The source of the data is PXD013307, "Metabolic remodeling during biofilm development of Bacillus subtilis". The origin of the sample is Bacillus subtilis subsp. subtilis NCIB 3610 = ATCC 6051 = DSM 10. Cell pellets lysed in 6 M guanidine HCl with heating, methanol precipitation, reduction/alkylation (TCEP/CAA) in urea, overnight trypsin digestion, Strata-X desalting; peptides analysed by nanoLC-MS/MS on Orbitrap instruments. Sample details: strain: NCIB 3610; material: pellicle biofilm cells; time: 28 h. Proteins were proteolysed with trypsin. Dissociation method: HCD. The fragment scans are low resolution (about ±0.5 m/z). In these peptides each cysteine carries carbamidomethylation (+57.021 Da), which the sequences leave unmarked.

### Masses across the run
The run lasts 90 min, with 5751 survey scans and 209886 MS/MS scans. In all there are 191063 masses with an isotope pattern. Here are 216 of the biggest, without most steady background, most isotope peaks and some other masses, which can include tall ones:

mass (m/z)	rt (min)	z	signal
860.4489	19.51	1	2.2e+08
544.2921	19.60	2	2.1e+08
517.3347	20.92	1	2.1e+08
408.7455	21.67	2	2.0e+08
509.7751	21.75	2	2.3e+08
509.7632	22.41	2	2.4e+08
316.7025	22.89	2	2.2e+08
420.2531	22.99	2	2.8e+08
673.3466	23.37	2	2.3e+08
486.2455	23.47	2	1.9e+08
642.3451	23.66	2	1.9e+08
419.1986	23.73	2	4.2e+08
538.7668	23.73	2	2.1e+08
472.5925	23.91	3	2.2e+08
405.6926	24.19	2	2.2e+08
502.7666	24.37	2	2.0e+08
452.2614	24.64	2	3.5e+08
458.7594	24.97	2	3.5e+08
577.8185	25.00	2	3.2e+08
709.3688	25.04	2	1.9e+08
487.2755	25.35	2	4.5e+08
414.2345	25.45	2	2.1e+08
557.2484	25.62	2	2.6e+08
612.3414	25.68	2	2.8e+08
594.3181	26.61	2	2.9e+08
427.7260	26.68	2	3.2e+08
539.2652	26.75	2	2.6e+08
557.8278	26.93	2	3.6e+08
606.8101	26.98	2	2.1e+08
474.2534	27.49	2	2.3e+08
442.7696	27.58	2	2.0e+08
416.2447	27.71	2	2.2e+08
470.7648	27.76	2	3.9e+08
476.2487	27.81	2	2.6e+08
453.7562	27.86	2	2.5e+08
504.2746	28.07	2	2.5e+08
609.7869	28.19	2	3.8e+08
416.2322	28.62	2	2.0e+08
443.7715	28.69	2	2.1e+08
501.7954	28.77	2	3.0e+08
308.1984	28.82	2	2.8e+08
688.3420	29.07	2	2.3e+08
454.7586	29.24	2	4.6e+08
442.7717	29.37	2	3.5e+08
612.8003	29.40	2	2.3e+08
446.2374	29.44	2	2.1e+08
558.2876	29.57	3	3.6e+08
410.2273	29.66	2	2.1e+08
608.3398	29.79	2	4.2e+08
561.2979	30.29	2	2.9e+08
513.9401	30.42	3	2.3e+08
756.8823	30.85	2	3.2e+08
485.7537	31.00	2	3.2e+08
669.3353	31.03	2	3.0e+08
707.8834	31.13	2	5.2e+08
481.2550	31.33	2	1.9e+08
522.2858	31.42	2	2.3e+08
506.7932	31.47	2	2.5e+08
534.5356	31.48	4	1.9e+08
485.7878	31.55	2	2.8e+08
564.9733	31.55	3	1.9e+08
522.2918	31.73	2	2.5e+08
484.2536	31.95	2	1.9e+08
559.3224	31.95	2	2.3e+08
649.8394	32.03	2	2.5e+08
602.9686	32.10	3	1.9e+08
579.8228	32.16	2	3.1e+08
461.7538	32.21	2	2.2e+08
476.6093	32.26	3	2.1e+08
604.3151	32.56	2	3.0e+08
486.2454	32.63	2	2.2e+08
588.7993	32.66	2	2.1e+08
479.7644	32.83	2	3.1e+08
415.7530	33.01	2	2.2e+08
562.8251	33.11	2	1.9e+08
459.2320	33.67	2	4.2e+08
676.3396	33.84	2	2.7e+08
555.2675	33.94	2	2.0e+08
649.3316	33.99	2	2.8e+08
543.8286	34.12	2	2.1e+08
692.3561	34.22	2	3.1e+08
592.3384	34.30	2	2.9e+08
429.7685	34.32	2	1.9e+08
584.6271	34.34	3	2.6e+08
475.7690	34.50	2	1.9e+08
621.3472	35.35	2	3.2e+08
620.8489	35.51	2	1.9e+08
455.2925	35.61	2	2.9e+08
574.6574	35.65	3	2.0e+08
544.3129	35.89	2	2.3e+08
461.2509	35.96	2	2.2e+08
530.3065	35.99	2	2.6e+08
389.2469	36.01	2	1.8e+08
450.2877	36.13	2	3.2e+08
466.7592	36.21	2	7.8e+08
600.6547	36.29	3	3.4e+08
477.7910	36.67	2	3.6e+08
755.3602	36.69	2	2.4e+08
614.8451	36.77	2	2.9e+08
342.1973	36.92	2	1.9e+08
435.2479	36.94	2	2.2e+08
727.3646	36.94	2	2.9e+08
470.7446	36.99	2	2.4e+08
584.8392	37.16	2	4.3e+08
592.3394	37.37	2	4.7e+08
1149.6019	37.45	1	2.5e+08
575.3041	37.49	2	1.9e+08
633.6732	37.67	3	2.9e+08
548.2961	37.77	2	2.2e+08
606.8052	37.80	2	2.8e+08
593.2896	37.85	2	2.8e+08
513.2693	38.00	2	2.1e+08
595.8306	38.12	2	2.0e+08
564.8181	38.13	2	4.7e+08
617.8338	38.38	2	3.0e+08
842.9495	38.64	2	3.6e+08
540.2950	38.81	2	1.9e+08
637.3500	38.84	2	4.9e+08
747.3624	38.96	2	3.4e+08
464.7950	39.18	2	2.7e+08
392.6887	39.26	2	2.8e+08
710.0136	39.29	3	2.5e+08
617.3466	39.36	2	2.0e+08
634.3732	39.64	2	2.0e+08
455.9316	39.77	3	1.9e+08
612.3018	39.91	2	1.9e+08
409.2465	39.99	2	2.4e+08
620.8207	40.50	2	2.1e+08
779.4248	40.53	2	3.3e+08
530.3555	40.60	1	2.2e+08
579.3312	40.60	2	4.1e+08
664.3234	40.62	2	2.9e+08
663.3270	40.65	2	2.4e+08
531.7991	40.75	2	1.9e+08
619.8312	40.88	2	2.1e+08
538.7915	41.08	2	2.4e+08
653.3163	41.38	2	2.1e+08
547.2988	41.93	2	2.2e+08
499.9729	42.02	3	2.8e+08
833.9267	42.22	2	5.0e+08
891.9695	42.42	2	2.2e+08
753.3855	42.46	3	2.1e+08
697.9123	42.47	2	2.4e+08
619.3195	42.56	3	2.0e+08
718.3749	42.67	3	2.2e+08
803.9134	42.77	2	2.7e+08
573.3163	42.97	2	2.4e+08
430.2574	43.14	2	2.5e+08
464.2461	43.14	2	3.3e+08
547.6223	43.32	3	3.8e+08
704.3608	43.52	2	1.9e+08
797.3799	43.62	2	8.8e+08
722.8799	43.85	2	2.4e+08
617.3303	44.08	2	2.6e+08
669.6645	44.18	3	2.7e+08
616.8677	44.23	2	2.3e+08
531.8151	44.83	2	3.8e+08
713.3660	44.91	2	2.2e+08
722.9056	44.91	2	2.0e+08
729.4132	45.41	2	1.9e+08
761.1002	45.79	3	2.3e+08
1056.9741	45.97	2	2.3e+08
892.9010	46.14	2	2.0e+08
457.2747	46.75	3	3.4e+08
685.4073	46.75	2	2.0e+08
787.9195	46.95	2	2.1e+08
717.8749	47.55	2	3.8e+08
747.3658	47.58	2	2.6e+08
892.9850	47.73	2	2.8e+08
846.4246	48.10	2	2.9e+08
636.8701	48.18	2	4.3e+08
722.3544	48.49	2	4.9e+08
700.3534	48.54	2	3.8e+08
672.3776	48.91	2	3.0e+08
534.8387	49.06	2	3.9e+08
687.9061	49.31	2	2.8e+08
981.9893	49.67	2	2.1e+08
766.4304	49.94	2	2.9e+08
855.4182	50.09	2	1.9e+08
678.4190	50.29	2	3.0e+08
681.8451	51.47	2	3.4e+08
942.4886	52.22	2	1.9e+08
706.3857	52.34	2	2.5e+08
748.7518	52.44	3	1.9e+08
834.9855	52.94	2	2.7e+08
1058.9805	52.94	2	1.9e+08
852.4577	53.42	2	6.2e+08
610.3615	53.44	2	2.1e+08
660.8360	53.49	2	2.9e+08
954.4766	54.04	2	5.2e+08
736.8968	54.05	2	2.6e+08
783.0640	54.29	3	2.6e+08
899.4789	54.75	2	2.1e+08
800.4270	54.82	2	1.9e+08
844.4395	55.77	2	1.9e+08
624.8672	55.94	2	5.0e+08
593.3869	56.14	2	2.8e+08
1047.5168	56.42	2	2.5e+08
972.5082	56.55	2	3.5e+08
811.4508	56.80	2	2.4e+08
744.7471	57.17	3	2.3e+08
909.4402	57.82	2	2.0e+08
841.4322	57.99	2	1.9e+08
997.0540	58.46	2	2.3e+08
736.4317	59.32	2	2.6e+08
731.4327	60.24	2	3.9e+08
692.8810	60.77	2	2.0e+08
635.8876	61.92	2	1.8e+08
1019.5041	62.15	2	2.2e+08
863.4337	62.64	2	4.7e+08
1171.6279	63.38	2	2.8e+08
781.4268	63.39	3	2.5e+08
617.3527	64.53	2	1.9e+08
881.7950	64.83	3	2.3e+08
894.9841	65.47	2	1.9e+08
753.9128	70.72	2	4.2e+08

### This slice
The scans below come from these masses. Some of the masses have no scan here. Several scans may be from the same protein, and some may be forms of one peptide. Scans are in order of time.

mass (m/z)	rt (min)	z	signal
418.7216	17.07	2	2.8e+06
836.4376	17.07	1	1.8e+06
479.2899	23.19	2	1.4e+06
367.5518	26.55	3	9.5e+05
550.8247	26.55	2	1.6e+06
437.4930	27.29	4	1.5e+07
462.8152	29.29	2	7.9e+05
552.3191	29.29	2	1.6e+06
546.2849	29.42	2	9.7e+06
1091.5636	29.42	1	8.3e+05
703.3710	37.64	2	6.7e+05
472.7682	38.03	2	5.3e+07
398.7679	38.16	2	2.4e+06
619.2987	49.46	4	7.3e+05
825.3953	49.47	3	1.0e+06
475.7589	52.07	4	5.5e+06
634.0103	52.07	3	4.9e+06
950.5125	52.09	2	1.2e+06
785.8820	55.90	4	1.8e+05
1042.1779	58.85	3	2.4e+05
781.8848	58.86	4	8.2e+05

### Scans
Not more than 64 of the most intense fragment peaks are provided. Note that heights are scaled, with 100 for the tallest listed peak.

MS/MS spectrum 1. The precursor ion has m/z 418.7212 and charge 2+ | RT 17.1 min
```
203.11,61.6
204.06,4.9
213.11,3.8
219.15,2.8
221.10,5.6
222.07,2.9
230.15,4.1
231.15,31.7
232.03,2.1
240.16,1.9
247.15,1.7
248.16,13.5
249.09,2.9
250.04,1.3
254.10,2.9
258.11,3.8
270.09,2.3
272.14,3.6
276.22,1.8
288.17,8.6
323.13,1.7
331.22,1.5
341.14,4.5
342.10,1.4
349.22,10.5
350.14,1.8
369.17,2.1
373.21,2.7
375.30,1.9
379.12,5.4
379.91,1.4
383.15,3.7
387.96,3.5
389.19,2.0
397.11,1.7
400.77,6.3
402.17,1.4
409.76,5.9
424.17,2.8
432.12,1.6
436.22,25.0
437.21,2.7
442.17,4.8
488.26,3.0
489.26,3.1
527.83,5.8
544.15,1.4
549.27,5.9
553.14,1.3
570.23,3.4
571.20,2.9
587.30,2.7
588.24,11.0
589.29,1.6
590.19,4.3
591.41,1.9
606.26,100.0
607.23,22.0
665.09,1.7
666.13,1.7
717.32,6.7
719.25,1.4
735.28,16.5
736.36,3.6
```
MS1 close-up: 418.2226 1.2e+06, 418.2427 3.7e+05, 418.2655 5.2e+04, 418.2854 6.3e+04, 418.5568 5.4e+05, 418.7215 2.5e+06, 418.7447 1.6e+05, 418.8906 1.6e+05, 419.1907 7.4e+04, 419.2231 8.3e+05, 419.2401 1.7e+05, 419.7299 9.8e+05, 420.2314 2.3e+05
Best candidate: TEGISTTK
P(correct): 99%
Fragment annotation:
* 203.11 = a2+
* 213.11 = b2-H2O+
* 230.15 = y2-H2O+
* 231.15 = b2+
* 248.16 = y2+
* 270.09 = b3-H2O+
* 288.17 = b3+
* 349.22 = y3+
* 350.14 = y3+ 13C
* 383.15 = b4-H2O+
* 436.22 = y4+
* 437.21 = y4+ 13C
* 488.26 = b5+
* 549.27 = y5+
* 588.24 = y6-H2O+
* 606.26 = y6+
* 607.23 = y6+ 13C
* 717.32 = y7-H2O+
* 735.28 = y7+
* 736.36 = y7+ 13C

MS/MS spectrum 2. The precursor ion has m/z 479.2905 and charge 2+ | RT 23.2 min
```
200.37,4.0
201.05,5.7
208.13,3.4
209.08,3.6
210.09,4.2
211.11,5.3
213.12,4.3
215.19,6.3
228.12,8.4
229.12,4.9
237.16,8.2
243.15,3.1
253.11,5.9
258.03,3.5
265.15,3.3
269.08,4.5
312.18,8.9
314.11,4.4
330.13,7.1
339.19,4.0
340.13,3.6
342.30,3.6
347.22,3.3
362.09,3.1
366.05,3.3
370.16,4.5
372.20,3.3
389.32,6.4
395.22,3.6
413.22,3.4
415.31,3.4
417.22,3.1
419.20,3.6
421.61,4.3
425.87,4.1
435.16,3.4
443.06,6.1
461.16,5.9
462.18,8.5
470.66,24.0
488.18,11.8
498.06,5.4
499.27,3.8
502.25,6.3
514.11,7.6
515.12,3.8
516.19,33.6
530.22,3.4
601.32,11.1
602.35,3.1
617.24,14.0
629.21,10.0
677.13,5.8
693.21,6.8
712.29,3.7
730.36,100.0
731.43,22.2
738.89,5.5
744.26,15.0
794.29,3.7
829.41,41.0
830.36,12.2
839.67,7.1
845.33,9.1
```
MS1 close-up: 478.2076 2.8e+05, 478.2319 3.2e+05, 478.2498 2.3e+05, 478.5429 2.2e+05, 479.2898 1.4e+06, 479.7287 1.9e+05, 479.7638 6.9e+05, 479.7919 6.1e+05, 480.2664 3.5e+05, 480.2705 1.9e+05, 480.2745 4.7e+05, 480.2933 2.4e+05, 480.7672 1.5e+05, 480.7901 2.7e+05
Best candidate: KVLEAIER
P(correct): 75%
Fragment annotation:
* 210.09 = b2-H2O+
* 211.11 = b2-NH3+
* 228.12 = b2+
* 417.22 = y3+
* 488.18 = y4+
* 617.24 = y5+
* 730.36 = y6+
* 731.43 = y6+ 13C
* 829.41 = y7+
* 830.36 = y7+ 13C

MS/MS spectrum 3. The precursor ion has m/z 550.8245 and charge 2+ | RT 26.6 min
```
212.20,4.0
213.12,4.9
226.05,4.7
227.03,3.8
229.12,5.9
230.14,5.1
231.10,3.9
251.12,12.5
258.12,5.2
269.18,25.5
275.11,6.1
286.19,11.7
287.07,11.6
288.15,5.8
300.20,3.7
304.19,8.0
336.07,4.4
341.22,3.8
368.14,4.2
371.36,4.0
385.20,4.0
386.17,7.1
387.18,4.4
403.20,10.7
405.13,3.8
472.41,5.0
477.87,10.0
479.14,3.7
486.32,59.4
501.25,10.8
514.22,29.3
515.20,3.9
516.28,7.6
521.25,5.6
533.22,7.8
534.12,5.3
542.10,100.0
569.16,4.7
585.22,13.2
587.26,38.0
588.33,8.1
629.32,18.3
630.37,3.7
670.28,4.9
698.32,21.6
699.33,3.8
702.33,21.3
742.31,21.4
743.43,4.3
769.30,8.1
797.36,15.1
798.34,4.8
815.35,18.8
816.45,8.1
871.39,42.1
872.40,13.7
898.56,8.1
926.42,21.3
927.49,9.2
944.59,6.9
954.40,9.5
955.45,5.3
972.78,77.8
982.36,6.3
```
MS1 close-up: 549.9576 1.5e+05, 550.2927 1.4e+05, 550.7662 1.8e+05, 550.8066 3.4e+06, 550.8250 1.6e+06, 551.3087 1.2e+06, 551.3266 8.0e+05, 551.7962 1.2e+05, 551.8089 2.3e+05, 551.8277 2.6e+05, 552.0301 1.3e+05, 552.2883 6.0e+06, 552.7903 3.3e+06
Best candidate: KTELQNVIR
P(correct): 99%
Fragment annotation:
* 212.20 = b2-H2O+
* 213.12 = b2-NH3+
* 251.12 = y4++
* 288.15 = y2+
* 341.22 = b3-H2O+
* 387.18 = y3+
* 477.87 = y8-H2O++
* 501.25 = y4+
* 542.10 = parent-H2O++
* 629.32 = y5+
* 630.37 = y5+ 13C
* 742.31 = y6+
* 743.43 = y6+ 13C
* 871.39 = y7+
* 872.40 = y7+ 13C
* 926.42 = b8+
* 927.49 = b8+ 13C
* 954.40 = y8-H2O+

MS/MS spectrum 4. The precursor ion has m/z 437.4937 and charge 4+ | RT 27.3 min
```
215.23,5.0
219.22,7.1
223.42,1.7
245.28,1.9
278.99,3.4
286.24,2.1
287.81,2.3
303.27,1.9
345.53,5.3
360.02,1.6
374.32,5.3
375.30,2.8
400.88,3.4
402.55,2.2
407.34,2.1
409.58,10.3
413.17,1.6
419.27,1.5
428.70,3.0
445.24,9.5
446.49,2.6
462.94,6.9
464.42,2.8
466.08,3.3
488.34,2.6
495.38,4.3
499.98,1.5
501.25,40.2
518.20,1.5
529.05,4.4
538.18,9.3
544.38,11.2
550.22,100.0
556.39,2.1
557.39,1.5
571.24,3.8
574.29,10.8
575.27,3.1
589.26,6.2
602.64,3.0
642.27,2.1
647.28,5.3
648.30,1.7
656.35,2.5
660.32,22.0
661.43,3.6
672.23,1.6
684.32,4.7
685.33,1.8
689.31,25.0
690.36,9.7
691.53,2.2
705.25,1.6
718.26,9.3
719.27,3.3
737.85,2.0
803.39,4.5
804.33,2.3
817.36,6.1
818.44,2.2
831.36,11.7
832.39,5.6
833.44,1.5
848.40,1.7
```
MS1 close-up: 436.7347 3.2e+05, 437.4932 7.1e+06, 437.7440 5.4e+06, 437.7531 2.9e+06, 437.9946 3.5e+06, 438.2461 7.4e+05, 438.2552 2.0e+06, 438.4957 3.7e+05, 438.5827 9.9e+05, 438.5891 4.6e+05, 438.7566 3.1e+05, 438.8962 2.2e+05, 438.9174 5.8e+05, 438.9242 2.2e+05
Best candidate: TEGISTTKIKEEIANL
P(correct): 70%
Fragment annotation:
* 409.58 = b8++
* 488.34 = b5+
* 501.25 = b14+++
* 589.26 = b6+

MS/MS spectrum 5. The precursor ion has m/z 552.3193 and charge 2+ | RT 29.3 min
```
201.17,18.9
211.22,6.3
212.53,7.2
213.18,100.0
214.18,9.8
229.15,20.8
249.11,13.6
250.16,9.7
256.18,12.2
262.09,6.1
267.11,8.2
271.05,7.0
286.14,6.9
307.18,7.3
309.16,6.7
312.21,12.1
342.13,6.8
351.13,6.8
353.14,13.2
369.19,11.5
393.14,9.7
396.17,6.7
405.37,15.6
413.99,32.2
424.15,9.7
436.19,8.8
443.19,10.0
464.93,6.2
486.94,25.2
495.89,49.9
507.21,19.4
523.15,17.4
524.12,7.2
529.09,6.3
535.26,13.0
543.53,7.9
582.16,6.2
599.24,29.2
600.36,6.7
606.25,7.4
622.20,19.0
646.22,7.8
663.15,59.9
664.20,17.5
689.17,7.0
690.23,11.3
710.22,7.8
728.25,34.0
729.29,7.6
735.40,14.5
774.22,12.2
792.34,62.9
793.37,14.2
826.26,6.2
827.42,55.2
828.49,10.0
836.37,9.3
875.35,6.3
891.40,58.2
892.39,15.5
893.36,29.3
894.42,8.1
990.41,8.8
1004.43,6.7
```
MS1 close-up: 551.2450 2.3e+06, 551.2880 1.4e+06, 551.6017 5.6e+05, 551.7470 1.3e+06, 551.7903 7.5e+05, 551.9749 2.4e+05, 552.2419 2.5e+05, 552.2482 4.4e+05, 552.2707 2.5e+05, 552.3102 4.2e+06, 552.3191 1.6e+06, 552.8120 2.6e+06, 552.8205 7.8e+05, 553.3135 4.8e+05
Best candidate: LPGTLVSSTTK
P(correct): 95%
Fragment annotation:
* 211.22 = b2+
* 262.09 = y5++
* 351.13 = b4-H2O+
* 369.19 = b4+
* 436.19 = y4+
* 495.89 = y10++
* 523.15 = y5+
* 524.12 = y5+ 13C
* 622.20 = y6+
* 735.40 = y7+
* 836.37 = y8+
* 875.35 = y9-H2O+
* 893.36 = y9+
* 894.42 = y9+ 13C
* 990.41 = y10+

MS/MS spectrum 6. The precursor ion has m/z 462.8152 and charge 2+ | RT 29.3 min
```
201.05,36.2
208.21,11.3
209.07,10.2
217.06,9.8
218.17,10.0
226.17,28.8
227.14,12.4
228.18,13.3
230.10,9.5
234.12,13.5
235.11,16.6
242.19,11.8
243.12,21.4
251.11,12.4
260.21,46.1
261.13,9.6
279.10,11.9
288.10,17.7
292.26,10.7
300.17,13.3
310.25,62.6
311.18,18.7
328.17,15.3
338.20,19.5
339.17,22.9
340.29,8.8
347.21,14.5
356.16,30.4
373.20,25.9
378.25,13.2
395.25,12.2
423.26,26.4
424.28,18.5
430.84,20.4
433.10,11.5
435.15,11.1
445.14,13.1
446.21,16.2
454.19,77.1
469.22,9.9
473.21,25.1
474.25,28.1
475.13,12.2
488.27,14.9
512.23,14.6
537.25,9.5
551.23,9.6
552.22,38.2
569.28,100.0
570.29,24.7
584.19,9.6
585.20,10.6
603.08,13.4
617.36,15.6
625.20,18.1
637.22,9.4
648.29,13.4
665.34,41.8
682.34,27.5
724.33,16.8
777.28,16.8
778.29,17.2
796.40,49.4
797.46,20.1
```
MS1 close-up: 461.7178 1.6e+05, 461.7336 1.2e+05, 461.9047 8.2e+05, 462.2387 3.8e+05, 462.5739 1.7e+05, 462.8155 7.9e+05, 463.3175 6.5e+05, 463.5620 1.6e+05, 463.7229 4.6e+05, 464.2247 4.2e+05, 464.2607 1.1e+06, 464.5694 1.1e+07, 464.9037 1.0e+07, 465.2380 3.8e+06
Best candidate: KNIPVILK
P(correct): 99%
Fragment annotation:
* 243.12 = b2+ or y2-NH3+
* 260.21 = y2+
* 328.17 = a3+
* 338.20 = b3-H2O+
* 339.17 = b3-NH3+
* 356.16 = b3+
* 373.20 = y3+
* 435.15 = b4-H2O+
* 454.19 = parent-H2O++
* 552.22 = b5+
* 569.28 = y5+
* 570.29 = y5+ 13C
* 648.29 = b6-NH3+
* 665.34 = b6+
* 682.34 = y6+
* 796.40 = y7+
* 797.46 = y7+ 13C

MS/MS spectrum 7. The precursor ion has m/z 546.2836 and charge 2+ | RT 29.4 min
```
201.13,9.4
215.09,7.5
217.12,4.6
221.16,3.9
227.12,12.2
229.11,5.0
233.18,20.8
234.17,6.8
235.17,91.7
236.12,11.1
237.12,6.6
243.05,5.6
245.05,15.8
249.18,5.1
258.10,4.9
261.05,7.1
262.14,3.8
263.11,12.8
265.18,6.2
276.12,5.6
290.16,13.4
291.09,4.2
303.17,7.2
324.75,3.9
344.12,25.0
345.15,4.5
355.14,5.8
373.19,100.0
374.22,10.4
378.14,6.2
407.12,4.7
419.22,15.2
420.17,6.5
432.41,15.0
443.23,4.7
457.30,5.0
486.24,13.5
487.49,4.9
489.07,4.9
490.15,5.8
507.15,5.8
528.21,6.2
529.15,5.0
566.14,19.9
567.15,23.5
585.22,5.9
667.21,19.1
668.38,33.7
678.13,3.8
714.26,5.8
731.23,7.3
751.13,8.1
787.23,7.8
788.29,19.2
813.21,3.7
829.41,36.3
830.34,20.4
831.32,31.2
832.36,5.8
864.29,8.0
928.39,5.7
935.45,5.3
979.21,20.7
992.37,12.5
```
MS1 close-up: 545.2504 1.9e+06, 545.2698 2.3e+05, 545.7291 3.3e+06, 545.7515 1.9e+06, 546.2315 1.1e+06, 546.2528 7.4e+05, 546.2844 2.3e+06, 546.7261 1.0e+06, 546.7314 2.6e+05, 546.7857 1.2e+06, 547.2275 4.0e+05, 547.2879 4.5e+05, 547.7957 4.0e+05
Best candidate: YVDEVIPEK
P(correct): 99%
Fragment annotation:
* 235.17 = a2+
* 245.05 = b2-H2O+
* 258.10 = y2-H2O+
* 263.11 = b2+
* 276.12 = y2+
* 355.14 = y3-H2O+
* 373.19 = y3+
* 374.22 = y3+ 13C
* 378.14 = b3+
* 486.24 = y4+
* 489.07 = b4-H2O+
* 507.15 = b4+
* 585.22 = y5+
* 714.26 = y6+
* 829.41 = y7+
* 830.34 = y7+ 13C

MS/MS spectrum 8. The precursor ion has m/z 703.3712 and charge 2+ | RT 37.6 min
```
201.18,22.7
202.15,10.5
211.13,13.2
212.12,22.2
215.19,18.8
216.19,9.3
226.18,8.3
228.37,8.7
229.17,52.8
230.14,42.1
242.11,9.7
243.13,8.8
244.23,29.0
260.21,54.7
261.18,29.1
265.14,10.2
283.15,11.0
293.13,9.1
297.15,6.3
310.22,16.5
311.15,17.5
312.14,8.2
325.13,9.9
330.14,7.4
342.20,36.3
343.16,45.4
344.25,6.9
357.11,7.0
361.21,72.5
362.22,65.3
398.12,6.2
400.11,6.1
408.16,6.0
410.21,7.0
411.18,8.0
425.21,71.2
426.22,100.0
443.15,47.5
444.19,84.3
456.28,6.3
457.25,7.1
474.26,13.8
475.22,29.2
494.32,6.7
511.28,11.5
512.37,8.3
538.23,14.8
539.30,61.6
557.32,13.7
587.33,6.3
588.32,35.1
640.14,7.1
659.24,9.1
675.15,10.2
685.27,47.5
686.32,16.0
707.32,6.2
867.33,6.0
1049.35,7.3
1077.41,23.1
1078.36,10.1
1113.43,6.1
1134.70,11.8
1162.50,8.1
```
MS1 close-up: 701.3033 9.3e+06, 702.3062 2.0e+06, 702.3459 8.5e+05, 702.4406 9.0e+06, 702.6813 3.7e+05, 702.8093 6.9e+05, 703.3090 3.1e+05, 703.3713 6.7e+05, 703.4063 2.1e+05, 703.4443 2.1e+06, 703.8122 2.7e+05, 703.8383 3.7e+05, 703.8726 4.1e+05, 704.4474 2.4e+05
Best candidate: GATVPLNISYEGGK
P(correct): 35%
Fragment annotation:
* 212.12 = b3-H2O+
* 261.18 = y3+
* 311.15 = b4-H2O+
* 398.12 = a5+
* 408.16 = b5-H2O+
* 426.22 = b5+
* 511.28 = a6+
* 539.30 = b6+
* 640.14 = y6+
* 675.15 = y13++
* 867.33 = y8+
* 1077.41 = y10+
* 1078.36 = y10+ 13C

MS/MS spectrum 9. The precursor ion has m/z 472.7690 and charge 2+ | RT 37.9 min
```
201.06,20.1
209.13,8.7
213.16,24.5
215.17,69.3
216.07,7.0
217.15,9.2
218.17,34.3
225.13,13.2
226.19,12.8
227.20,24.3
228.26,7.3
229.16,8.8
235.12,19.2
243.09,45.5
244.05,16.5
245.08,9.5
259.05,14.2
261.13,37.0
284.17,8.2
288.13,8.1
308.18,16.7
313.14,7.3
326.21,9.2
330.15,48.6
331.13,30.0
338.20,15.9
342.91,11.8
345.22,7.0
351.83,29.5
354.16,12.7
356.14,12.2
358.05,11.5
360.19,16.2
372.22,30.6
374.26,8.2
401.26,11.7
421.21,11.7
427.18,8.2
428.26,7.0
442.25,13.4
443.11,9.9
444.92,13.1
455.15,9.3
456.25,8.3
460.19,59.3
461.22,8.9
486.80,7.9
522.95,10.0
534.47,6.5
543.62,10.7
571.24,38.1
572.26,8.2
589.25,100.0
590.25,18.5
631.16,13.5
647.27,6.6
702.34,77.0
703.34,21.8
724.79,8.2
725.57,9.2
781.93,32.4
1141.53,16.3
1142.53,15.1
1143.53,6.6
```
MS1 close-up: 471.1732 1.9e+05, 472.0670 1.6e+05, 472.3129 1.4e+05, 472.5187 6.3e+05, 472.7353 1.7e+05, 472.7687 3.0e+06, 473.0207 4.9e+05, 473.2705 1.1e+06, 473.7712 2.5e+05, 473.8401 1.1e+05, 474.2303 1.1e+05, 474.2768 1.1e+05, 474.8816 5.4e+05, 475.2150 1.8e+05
Best candidate: ELLEELAK
P(correct): 99%
Fragment annotation:
* 201.06 = y2-NH3+
* 215.17 = a2+
* 218.17 = y2+
* 225.13 = b2-H2O+
* 243.09 = b2+
* 313.14 = y3-H2O+
* 338.20 = b3-H2O+
* 351.83 = y6++
* 356.14 = b3+
* 442.25 = y4-H2O+
* 460.19 = y4+
* 461.22 = y4+ 13C
* 589.25 = y5+
* 590.25 = y5+ 13C
* 702.34 = y6+
* 703.34 = y6+ 13C

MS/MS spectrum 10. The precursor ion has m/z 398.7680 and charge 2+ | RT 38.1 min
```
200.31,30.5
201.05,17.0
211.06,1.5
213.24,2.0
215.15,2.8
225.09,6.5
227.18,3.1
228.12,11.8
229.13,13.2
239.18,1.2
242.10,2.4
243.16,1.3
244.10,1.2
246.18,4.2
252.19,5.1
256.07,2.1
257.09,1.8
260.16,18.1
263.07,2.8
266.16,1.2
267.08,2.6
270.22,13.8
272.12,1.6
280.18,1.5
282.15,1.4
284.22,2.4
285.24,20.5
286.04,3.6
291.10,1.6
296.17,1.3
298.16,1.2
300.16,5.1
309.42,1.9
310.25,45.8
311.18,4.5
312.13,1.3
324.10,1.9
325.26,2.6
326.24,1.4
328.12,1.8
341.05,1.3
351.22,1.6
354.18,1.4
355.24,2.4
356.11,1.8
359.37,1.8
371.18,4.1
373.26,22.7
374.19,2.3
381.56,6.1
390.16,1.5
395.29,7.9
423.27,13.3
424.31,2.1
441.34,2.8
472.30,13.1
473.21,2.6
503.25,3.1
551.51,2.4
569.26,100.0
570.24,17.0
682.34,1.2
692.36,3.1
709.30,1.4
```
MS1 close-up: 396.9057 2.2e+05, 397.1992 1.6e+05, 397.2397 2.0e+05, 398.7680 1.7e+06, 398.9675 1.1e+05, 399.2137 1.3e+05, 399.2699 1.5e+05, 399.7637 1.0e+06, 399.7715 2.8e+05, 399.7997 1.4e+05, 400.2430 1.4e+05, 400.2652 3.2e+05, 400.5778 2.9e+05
Against scan 6, this peptide measures about 128.09 Da lighter. The peaks in common include scan 6's y2+, y3+ and y5+. Moved by the same mass: that scan's b3+ to 228.12 (b2+ here).
Best candidate: NIPVILK
P(correct): 85%
Fragment annotation:
* 228.12 = b2+
* 242.10 = y2-H2O+
* 260.16 = y2+
* 285.24 = y5++
* 325.26 = b3+
* 355.24 = y3-H2O+
* 373.26 = y3+
* 374.19 = y3+ 13C
* 472.30 = y4+
* 473.21 = y4+ 13C
* 569.26 = y5+
* 570.24 = y5+ 13C

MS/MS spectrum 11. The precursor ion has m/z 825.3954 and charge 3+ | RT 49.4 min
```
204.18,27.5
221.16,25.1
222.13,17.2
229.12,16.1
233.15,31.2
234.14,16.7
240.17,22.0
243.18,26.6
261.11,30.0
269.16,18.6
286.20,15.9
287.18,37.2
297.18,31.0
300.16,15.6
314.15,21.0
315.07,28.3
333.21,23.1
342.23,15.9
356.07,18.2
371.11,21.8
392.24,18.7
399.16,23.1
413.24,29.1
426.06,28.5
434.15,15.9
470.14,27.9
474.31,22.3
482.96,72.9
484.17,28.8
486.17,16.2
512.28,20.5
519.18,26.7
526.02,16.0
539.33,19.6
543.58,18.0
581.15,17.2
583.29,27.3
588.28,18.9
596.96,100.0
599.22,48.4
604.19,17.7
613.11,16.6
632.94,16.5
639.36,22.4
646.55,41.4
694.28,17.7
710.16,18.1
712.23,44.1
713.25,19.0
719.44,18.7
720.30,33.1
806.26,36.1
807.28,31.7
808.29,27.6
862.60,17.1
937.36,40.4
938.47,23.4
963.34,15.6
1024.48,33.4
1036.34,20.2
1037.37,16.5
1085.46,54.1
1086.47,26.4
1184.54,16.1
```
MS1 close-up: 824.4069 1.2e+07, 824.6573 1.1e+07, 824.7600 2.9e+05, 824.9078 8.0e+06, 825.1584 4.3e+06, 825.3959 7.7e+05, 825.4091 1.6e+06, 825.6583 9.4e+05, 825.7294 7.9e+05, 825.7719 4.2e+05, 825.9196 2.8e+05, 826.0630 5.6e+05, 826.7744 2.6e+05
Best candidate: KQDIIDHNIDVFVMGDDWEGK
P(correct): 99%
Fragment annotation:
* 204.18 = y2+
* 229.12 = a2+
* 240.17 = b2-NH3+
* 243.18 = b4++
* 315.07 = y3-H2O+
* 333.21 = y3+
* 482.96 = b8++
* 519.18 = y4+
* 539.33 = b9++
* 596.96 = b10++
* 646.55 = b11++
* 720.30 = b12++
* 806.26 = y7+
* 937.36 = y8+
* 938.47 = y8+ 13C
* 1036.34 = y9+
* 1037.37 = y9+ 13C

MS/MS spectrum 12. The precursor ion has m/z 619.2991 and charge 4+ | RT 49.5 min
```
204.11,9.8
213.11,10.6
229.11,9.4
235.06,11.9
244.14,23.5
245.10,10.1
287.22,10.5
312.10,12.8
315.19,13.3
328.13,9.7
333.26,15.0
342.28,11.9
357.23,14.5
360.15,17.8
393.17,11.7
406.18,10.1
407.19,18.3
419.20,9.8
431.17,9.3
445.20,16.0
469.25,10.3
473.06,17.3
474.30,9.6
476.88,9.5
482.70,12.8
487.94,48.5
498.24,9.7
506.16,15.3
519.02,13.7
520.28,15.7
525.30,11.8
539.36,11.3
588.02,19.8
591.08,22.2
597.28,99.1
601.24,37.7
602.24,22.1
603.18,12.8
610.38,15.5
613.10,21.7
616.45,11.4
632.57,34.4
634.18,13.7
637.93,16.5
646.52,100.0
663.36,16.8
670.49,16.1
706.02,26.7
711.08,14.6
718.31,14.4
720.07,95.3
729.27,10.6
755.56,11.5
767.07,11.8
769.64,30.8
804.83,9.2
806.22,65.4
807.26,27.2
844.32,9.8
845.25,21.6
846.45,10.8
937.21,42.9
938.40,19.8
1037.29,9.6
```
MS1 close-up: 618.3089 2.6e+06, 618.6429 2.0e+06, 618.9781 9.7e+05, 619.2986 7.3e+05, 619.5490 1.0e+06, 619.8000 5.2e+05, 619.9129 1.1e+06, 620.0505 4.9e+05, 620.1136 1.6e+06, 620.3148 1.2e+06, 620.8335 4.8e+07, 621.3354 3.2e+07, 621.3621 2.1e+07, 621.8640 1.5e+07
The same neutral mass as scan 11, at another charge and at about the same time. Recurring here: that scan's b9++, b10++, b11++, b12++, y2+, y3+, y7+ and y8+.
Best candidate: KQDIIDHNIDVFVMGDDWEGK
P(correct): 99%
Fragment annotation:
* 204.11 = y2+
* 229.11 = a2+
* 315.19 = y3-H2O+
* 333.26 = y3+
* 357.23 = b6++
* 519.02 = y9++ or y4+
* 539.36 = b9++
* 588.02 = b10-H2O++ or y15+++
* 597.28 = b10++
* 634.18 = y5+
* 646.52 = b11++
* 720.07 = b12++
* 769.64 = b13++
* 806.22 = y7+
* 807.26 = y7+ 13C
* 937.21 = y8+
* 938.40 = y8+ 13C

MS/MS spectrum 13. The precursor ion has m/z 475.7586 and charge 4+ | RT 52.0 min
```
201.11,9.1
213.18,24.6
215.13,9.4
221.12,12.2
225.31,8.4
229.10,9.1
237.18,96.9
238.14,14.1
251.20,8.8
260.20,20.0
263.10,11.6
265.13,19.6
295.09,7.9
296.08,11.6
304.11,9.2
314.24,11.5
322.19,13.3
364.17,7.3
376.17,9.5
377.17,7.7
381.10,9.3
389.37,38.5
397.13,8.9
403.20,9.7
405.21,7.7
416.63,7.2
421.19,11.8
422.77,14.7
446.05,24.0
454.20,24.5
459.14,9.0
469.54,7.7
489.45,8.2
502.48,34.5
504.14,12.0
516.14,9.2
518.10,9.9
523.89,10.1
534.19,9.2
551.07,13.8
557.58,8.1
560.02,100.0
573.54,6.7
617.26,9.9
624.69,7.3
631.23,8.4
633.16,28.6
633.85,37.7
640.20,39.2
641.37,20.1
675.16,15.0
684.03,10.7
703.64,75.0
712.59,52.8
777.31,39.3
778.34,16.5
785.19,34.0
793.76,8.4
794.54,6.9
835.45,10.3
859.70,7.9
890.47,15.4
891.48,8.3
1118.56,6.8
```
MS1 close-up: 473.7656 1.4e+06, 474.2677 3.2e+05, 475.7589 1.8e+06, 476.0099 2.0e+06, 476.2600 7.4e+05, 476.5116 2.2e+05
Best candidate: VITYGTFDLLHWGHIK
P(correct): 99%
Fragment annotation:
* 213.18 = b2+
* 260.20 = y2+
* 296.08 = b3-H2O+
* 314.24 = b3+
* 389.37 = y6++
* 397.13 = y3+
* 422.77 = y10+++
* 454.20 = y4+
* 459.14 = b4-H2O+
* 502.48 = y8++
* 516.14 = b5-H2O+
* 534.19 = b5+
* 560.02 = y9++
* 617.26 = b6-H2O+
* 631.23 = b11++
* 633.16 = y10++
* 640.20 = y5+
* 641.37 = y5+ 13C
* 684.03 = y11++
* 712.59 = y12++
* 777.31 = y6+
* 778.34 = y6+ 13C
* 793.76 = y13++
* 890.47 = y7+
* 891.48 = y7+ 13C
* 1118.56 = y9+

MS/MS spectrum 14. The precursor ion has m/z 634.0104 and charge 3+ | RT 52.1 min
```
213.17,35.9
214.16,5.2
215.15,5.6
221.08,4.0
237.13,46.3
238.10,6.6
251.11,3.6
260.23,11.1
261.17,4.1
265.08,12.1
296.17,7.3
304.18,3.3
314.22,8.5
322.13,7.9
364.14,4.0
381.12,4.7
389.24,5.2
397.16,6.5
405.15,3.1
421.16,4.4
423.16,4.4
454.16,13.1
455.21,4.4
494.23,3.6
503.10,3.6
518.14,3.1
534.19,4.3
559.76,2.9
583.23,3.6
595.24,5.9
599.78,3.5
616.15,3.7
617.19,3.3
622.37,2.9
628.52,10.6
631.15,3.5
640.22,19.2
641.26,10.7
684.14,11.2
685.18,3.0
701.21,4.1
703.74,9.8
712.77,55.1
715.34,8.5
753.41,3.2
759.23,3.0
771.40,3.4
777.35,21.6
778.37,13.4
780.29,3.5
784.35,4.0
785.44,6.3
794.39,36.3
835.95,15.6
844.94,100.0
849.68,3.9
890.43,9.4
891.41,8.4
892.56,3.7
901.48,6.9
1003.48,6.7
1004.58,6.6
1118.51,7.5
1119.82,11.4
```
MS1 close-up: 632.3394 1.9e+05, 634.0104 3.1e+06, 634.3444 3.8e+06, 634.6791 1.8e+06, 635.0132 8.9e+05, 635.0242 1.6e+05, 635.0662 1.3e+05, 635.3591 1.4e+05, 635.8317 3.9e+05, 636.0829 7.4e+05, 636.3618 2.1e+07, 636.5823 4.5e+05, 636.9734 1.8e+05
Same neutral mass as scan 13, at another charge and at about the same time. Recurring here: scan 13's y4+, y5+, y6+, y7+, y9+, y9++, y11++ and y12++.
Best candidate: VITYGTFDLLHWGHIK
P(correct): 99%
Fragment annotation:
* 213.17 = b2+
* 260.23 = y2+
* 296.17 = b3-H2O+
* 314.22 = b3+
* 397.16 = y3+
* 454.16 = y4+
* 455.21 = y4+ 13C
* 534.19 = b5+
* 559.76 = y9++
* 640.22 = y5+
* 641.26 = y5+ 13C
* 684.14 = y11++
* 703.74 = y12-H2O++ or y12-NH3++
* 712.77 = y12++
* 715.34 = b12-H2O++ or b12-NH3++
* 777.35 = y6+
* 778.37 = y6+ 13C
* 794.39 = y13++
* 890.43 = y7+
* 1003.48 = y8+
* 1118.51 = y9+

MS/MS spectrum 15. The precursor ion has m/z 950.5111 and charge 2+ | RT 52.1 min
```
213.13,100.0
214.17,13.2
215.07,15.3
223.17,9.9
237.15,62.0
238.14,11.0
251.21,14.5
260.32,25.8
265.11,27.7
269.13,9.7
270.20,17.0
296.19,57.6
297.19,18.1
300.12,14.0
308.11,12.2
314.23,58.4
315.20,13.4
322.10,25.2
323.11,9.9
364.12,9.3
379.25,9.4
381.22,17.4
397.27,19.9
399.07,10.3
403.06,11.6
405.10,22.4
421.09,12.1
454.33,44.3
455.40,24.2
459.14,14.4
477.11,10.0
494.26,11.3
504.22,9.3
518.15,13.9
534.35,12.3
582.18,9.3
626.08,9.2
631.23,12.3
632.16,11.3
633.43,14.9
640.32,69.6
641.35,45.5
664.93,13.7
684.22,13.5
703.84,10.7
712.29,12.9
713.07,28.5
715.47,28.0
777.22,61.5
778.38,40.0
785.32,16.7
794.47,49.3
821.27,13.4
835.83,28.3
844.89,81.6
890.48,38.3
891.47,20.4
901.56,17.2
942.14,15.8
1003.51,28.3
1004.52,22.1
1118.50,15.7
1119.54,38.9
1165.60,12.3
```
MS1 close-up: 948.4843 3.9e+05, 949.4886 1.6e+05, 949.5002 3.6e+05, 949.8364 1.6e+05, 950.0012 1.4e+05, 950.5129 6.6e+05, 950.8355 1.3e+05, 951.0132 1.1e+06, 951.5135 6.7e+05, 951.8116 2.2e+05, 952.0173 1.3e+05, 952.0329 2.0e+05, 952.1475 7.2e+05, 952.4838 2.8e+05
The same neutral mass as scan 14, in a different charge state and at about the same time. Recurring here: scan 14's y2+, y3+, y4+, y5+, y6+, y7+, y8+ and y9+.
Best candidate: VITYGTFDLLHWGHIK
P(correct): 99%
Fragment annotation:
* 213.13 = b2+
* 260.32 = y2+
* 296.19 = b3-H2O+
* 314.23 = b3+
* 379.25 = y3-H2O+
* 397.27 = y3+
* 454.33 = y4+
* 477.11 = b4+
* 534.35 = b5+
* 633.43 = y10++
* 640.32 = y5+
* 777.22 = y6+
* 778.38 = y6+ 13C
* 844.89 = y14++
* 890.48 = y7+
* 891.47 = y7+ 13C
* 1003.51 = y8+
* 1004.52 = y8+ 13C
* 1118.50 = y9+

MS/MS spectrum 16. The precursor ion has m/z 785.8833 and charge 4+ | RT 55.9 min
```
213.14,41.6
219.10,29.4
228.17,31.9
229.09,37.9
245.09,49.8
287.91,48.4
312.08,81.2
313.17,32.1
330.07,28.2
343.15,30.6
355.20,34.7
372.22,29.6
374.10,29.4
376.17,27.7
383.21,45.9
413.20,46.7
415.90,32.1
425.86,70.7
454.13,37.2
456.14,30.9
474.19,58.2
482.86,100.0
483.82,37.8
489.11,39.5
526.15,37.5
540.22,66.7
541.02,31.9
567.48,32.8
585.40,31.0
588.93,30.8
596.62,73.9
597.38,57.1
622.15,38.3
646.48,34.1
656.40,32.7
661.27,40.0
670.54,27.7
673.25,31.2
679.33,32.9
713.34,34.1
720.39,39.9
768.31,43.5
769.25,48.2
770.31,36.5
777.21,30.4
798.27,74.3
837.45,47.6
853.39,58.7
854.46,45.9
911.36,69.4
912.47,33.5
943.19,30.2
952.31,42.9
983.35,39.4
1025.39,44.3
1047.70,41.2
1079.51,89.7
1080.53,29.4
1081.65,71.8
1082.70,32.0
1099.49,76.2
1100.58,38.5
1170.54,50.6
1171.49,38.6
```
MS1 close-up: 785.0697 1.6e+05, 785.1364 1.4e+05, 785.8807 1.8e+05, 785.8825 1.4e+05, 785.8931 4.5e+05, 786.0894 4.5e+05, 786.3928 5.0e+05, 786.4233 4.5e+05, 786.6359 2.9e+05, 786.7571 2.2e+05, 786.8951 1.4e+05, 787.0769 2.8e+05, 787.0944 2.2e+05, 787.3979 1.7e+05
Best candidate: KQDIIDHNIDVFVM[Oxidation]GDDWEGKFDFLK
P(correct): 90%
Fragment annotation:
* 229.09 = a2+
* 372.22 = b3+
* 425.86 = b7++
* 482.86 = b8++
* 646.48 = b11++
* 713.34 = b6+
* 983.35 = y8+
* 1079.51 = b18++

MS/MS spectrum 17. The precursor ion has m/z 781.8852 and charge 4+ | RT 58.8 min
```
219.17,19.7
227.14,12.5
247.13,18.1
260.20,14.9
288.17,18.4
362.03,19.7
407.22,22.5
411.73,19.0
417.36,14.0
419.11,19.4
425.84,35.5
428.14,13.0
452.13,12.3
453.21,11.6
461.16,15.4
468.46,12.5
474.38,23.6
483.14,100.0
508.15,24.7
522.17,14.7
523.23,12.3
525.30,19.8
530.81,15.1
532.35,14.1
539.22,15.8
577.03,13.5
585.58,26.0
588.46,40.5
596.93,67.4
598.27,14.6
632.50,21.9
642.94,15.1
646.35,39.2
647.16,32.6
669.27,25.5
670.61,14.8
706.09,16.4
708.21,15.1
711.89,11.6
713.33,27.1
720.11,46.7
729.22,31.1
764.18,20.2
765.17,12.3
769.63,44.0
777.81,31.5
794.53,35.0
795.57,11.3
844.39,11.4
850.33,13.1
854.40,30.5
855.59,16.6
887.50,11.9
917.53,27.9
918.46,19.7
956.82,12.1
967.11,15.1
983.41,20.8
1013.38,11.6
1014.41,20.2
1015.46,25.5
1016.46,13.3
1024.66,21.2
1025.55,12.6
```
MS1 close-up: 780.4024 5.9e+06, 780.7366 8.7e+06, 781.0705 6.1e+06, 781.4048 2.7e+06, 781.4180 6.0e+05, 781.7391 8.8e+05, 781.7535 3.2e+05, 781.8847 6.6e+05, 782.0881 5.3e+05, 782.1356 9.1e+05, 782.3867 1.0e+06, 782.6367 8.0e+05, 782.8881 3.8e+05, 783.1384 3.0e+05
Relative to scan 16, this peptide measures about 15.99 Da lighter. Recurring here: that scan's b6+, b7++, b8++, b11++ and y8+.
Best candidate: KQDIIDHNIDVFVMGDDWEGKFDFLK
P(correct): 99%
Fragment annotation:
* 260.20 = y2+
* 407.22 = y3+
* 425.84 = b7++
* 483.14 = b8++
* 522.17 = y4+
* 539.22 = b9++
* 596.93 = b10++
* 598.27 = b5+
* 642.94 = y10++
* 646.35 = b11++
* 669.27 = y5+
* 713.33 = b6+
* 720.11 = b12++
* 769.63 = b13++
* 794.53 = y13++
* 850.33 = b7+
* 854.40 = y7+
* 855.59 = y7+ 13C
* 917.53 = y15++
* 967.11 = y16++
* 983.41 = y8+
* 1024.66 = y17++

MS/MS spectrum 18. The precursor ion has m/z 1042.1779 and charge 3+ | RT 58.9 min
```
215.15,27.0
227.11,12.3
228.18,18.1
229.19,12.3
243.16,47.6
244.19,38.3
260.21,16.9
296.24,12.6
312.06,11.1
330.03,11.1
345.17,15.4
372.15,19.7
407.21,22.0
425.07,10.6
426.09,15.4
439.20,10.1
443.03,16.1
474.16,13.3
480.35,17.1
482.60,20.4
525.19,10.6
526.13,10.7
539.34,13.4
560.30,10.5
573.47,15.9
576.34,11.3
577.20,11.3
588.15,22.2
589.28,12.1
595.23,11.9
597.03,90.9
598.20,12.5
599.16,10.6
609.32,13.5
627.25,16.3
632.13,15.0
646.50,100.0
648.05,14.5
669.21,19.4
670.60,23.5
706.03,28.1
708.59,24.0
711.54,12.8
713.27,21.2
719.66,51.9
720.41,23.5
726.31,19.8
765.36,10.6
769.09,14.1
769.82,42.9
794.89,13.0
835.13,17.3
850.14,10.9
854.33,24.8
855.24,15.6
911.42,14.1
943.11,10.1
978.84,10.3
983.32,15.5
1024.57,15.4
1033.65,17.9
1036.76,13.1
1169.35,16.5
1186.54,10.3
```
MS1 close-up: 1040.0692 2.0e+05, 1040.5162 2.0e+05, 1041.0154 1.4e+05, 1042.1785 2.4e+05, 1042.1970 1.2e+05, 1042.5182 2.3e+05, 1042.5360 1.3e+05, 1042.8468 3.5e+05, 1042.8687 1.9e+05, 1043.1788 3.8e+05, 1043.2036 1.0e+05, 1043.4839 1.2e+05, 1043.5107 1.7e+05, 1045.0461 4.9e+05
Same neutral mass as scan 17, at another charge and at about the same time. Recurring here: that scan's b12++, b13++, y2+, y3+, y5+, y7+, y8+ and y17++.
Best candidate: KQDIIDHNIDVFVMGDDWEGKFDFLK
P(correct): 99%
Fragment annotation:
* 243.16 = b4++
* 260.21 = y2+
* 372.15 = b3+
* 407.21 = y3+
* 539.34 = b9++
* 597.03 = b10++
* 646.50 = b11++
* 669.21 = y5+
* 713.27 = b6+
* 719.66 = b12++
* 769.82 = b13++
* 835.13 = b14++ or y14-H2O++
* 854.33 = y7+
* 855.24 = y7+ 13C
* 978.84 = b17++
* 983.32 = y8+
* 1024.57 = y17++
* 1169.35 = y9+

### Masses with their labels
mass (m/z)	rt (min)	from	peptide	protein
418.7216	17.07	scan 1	TEGISTTK	tagD
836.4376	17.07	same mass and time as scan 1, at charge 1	TEGISTTK	tagD
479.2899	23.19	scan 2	KVLEAIER (uncertain)	-
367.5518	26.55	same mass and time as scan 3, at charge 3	KTELQNVIR	yonI
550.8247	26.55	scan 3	KTELQNVIR	yonI
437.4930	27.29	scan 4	TEGISTTKIKEEIANL (uncertain)	a variant or close relative of tagD, if the peptide is right
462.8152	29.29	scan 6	KNIPVILK	yonI
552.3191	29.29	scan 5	LPGTLVSSTTK	nprE
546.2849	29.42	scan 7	YVDEVIPEK	tagD
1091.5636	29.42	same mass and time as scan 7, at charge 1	YVDEVIPEK	tagD
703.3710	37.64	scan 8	GATVPLNISYEGGK (only a guess)	nprE, if the peptide is right
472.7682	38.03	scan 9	ELLEELAK	yonI
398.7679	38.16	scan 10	NIPVILK	yonI
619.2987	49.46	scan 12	KQDIIDHNIDVFVMGDDWEGK	tagD
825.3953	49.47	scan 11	KQDIIDHNIDVFVMGDDWEGK	tagD
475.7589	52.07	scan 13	VITYGTFDLLHWGHIK	tagD
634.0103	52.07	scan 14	VITYGTFDLLHWGHIK	tagD
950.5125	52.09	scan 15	VITYGTFDLLHWGHIK	tagD
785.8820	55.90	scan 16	KQDIIDHNIDVFVM[Oxidation]GDDWEGKFDFLK	tagD
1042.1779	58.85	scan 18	KQDIIDHNIDVFVMGDDWEGKFDFLK	tagD
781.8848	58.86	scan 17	KQDIIDHNIDVFVMGDDWEGKFDFLK	tagD

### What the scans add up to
- Scans 1, 7, 11, 12, 13, 14, 15, 16, 17 and 18: 5 peptides of Glycerol-3-phosphate cytidylyltransferase (tagD, P27623). These scans cover residues 4-19, 64-72, 78-103 and 114-121 of its 129 residues. Scan 4 may belong here too.
- Scans 3, 6, 9 and 10: 4 peptides of SPbeta prophage-derived uncharacterized protein YonI (yonI, O31949). These scans cover residues 13-20, 30-37 and 86-94 of its 136 residues.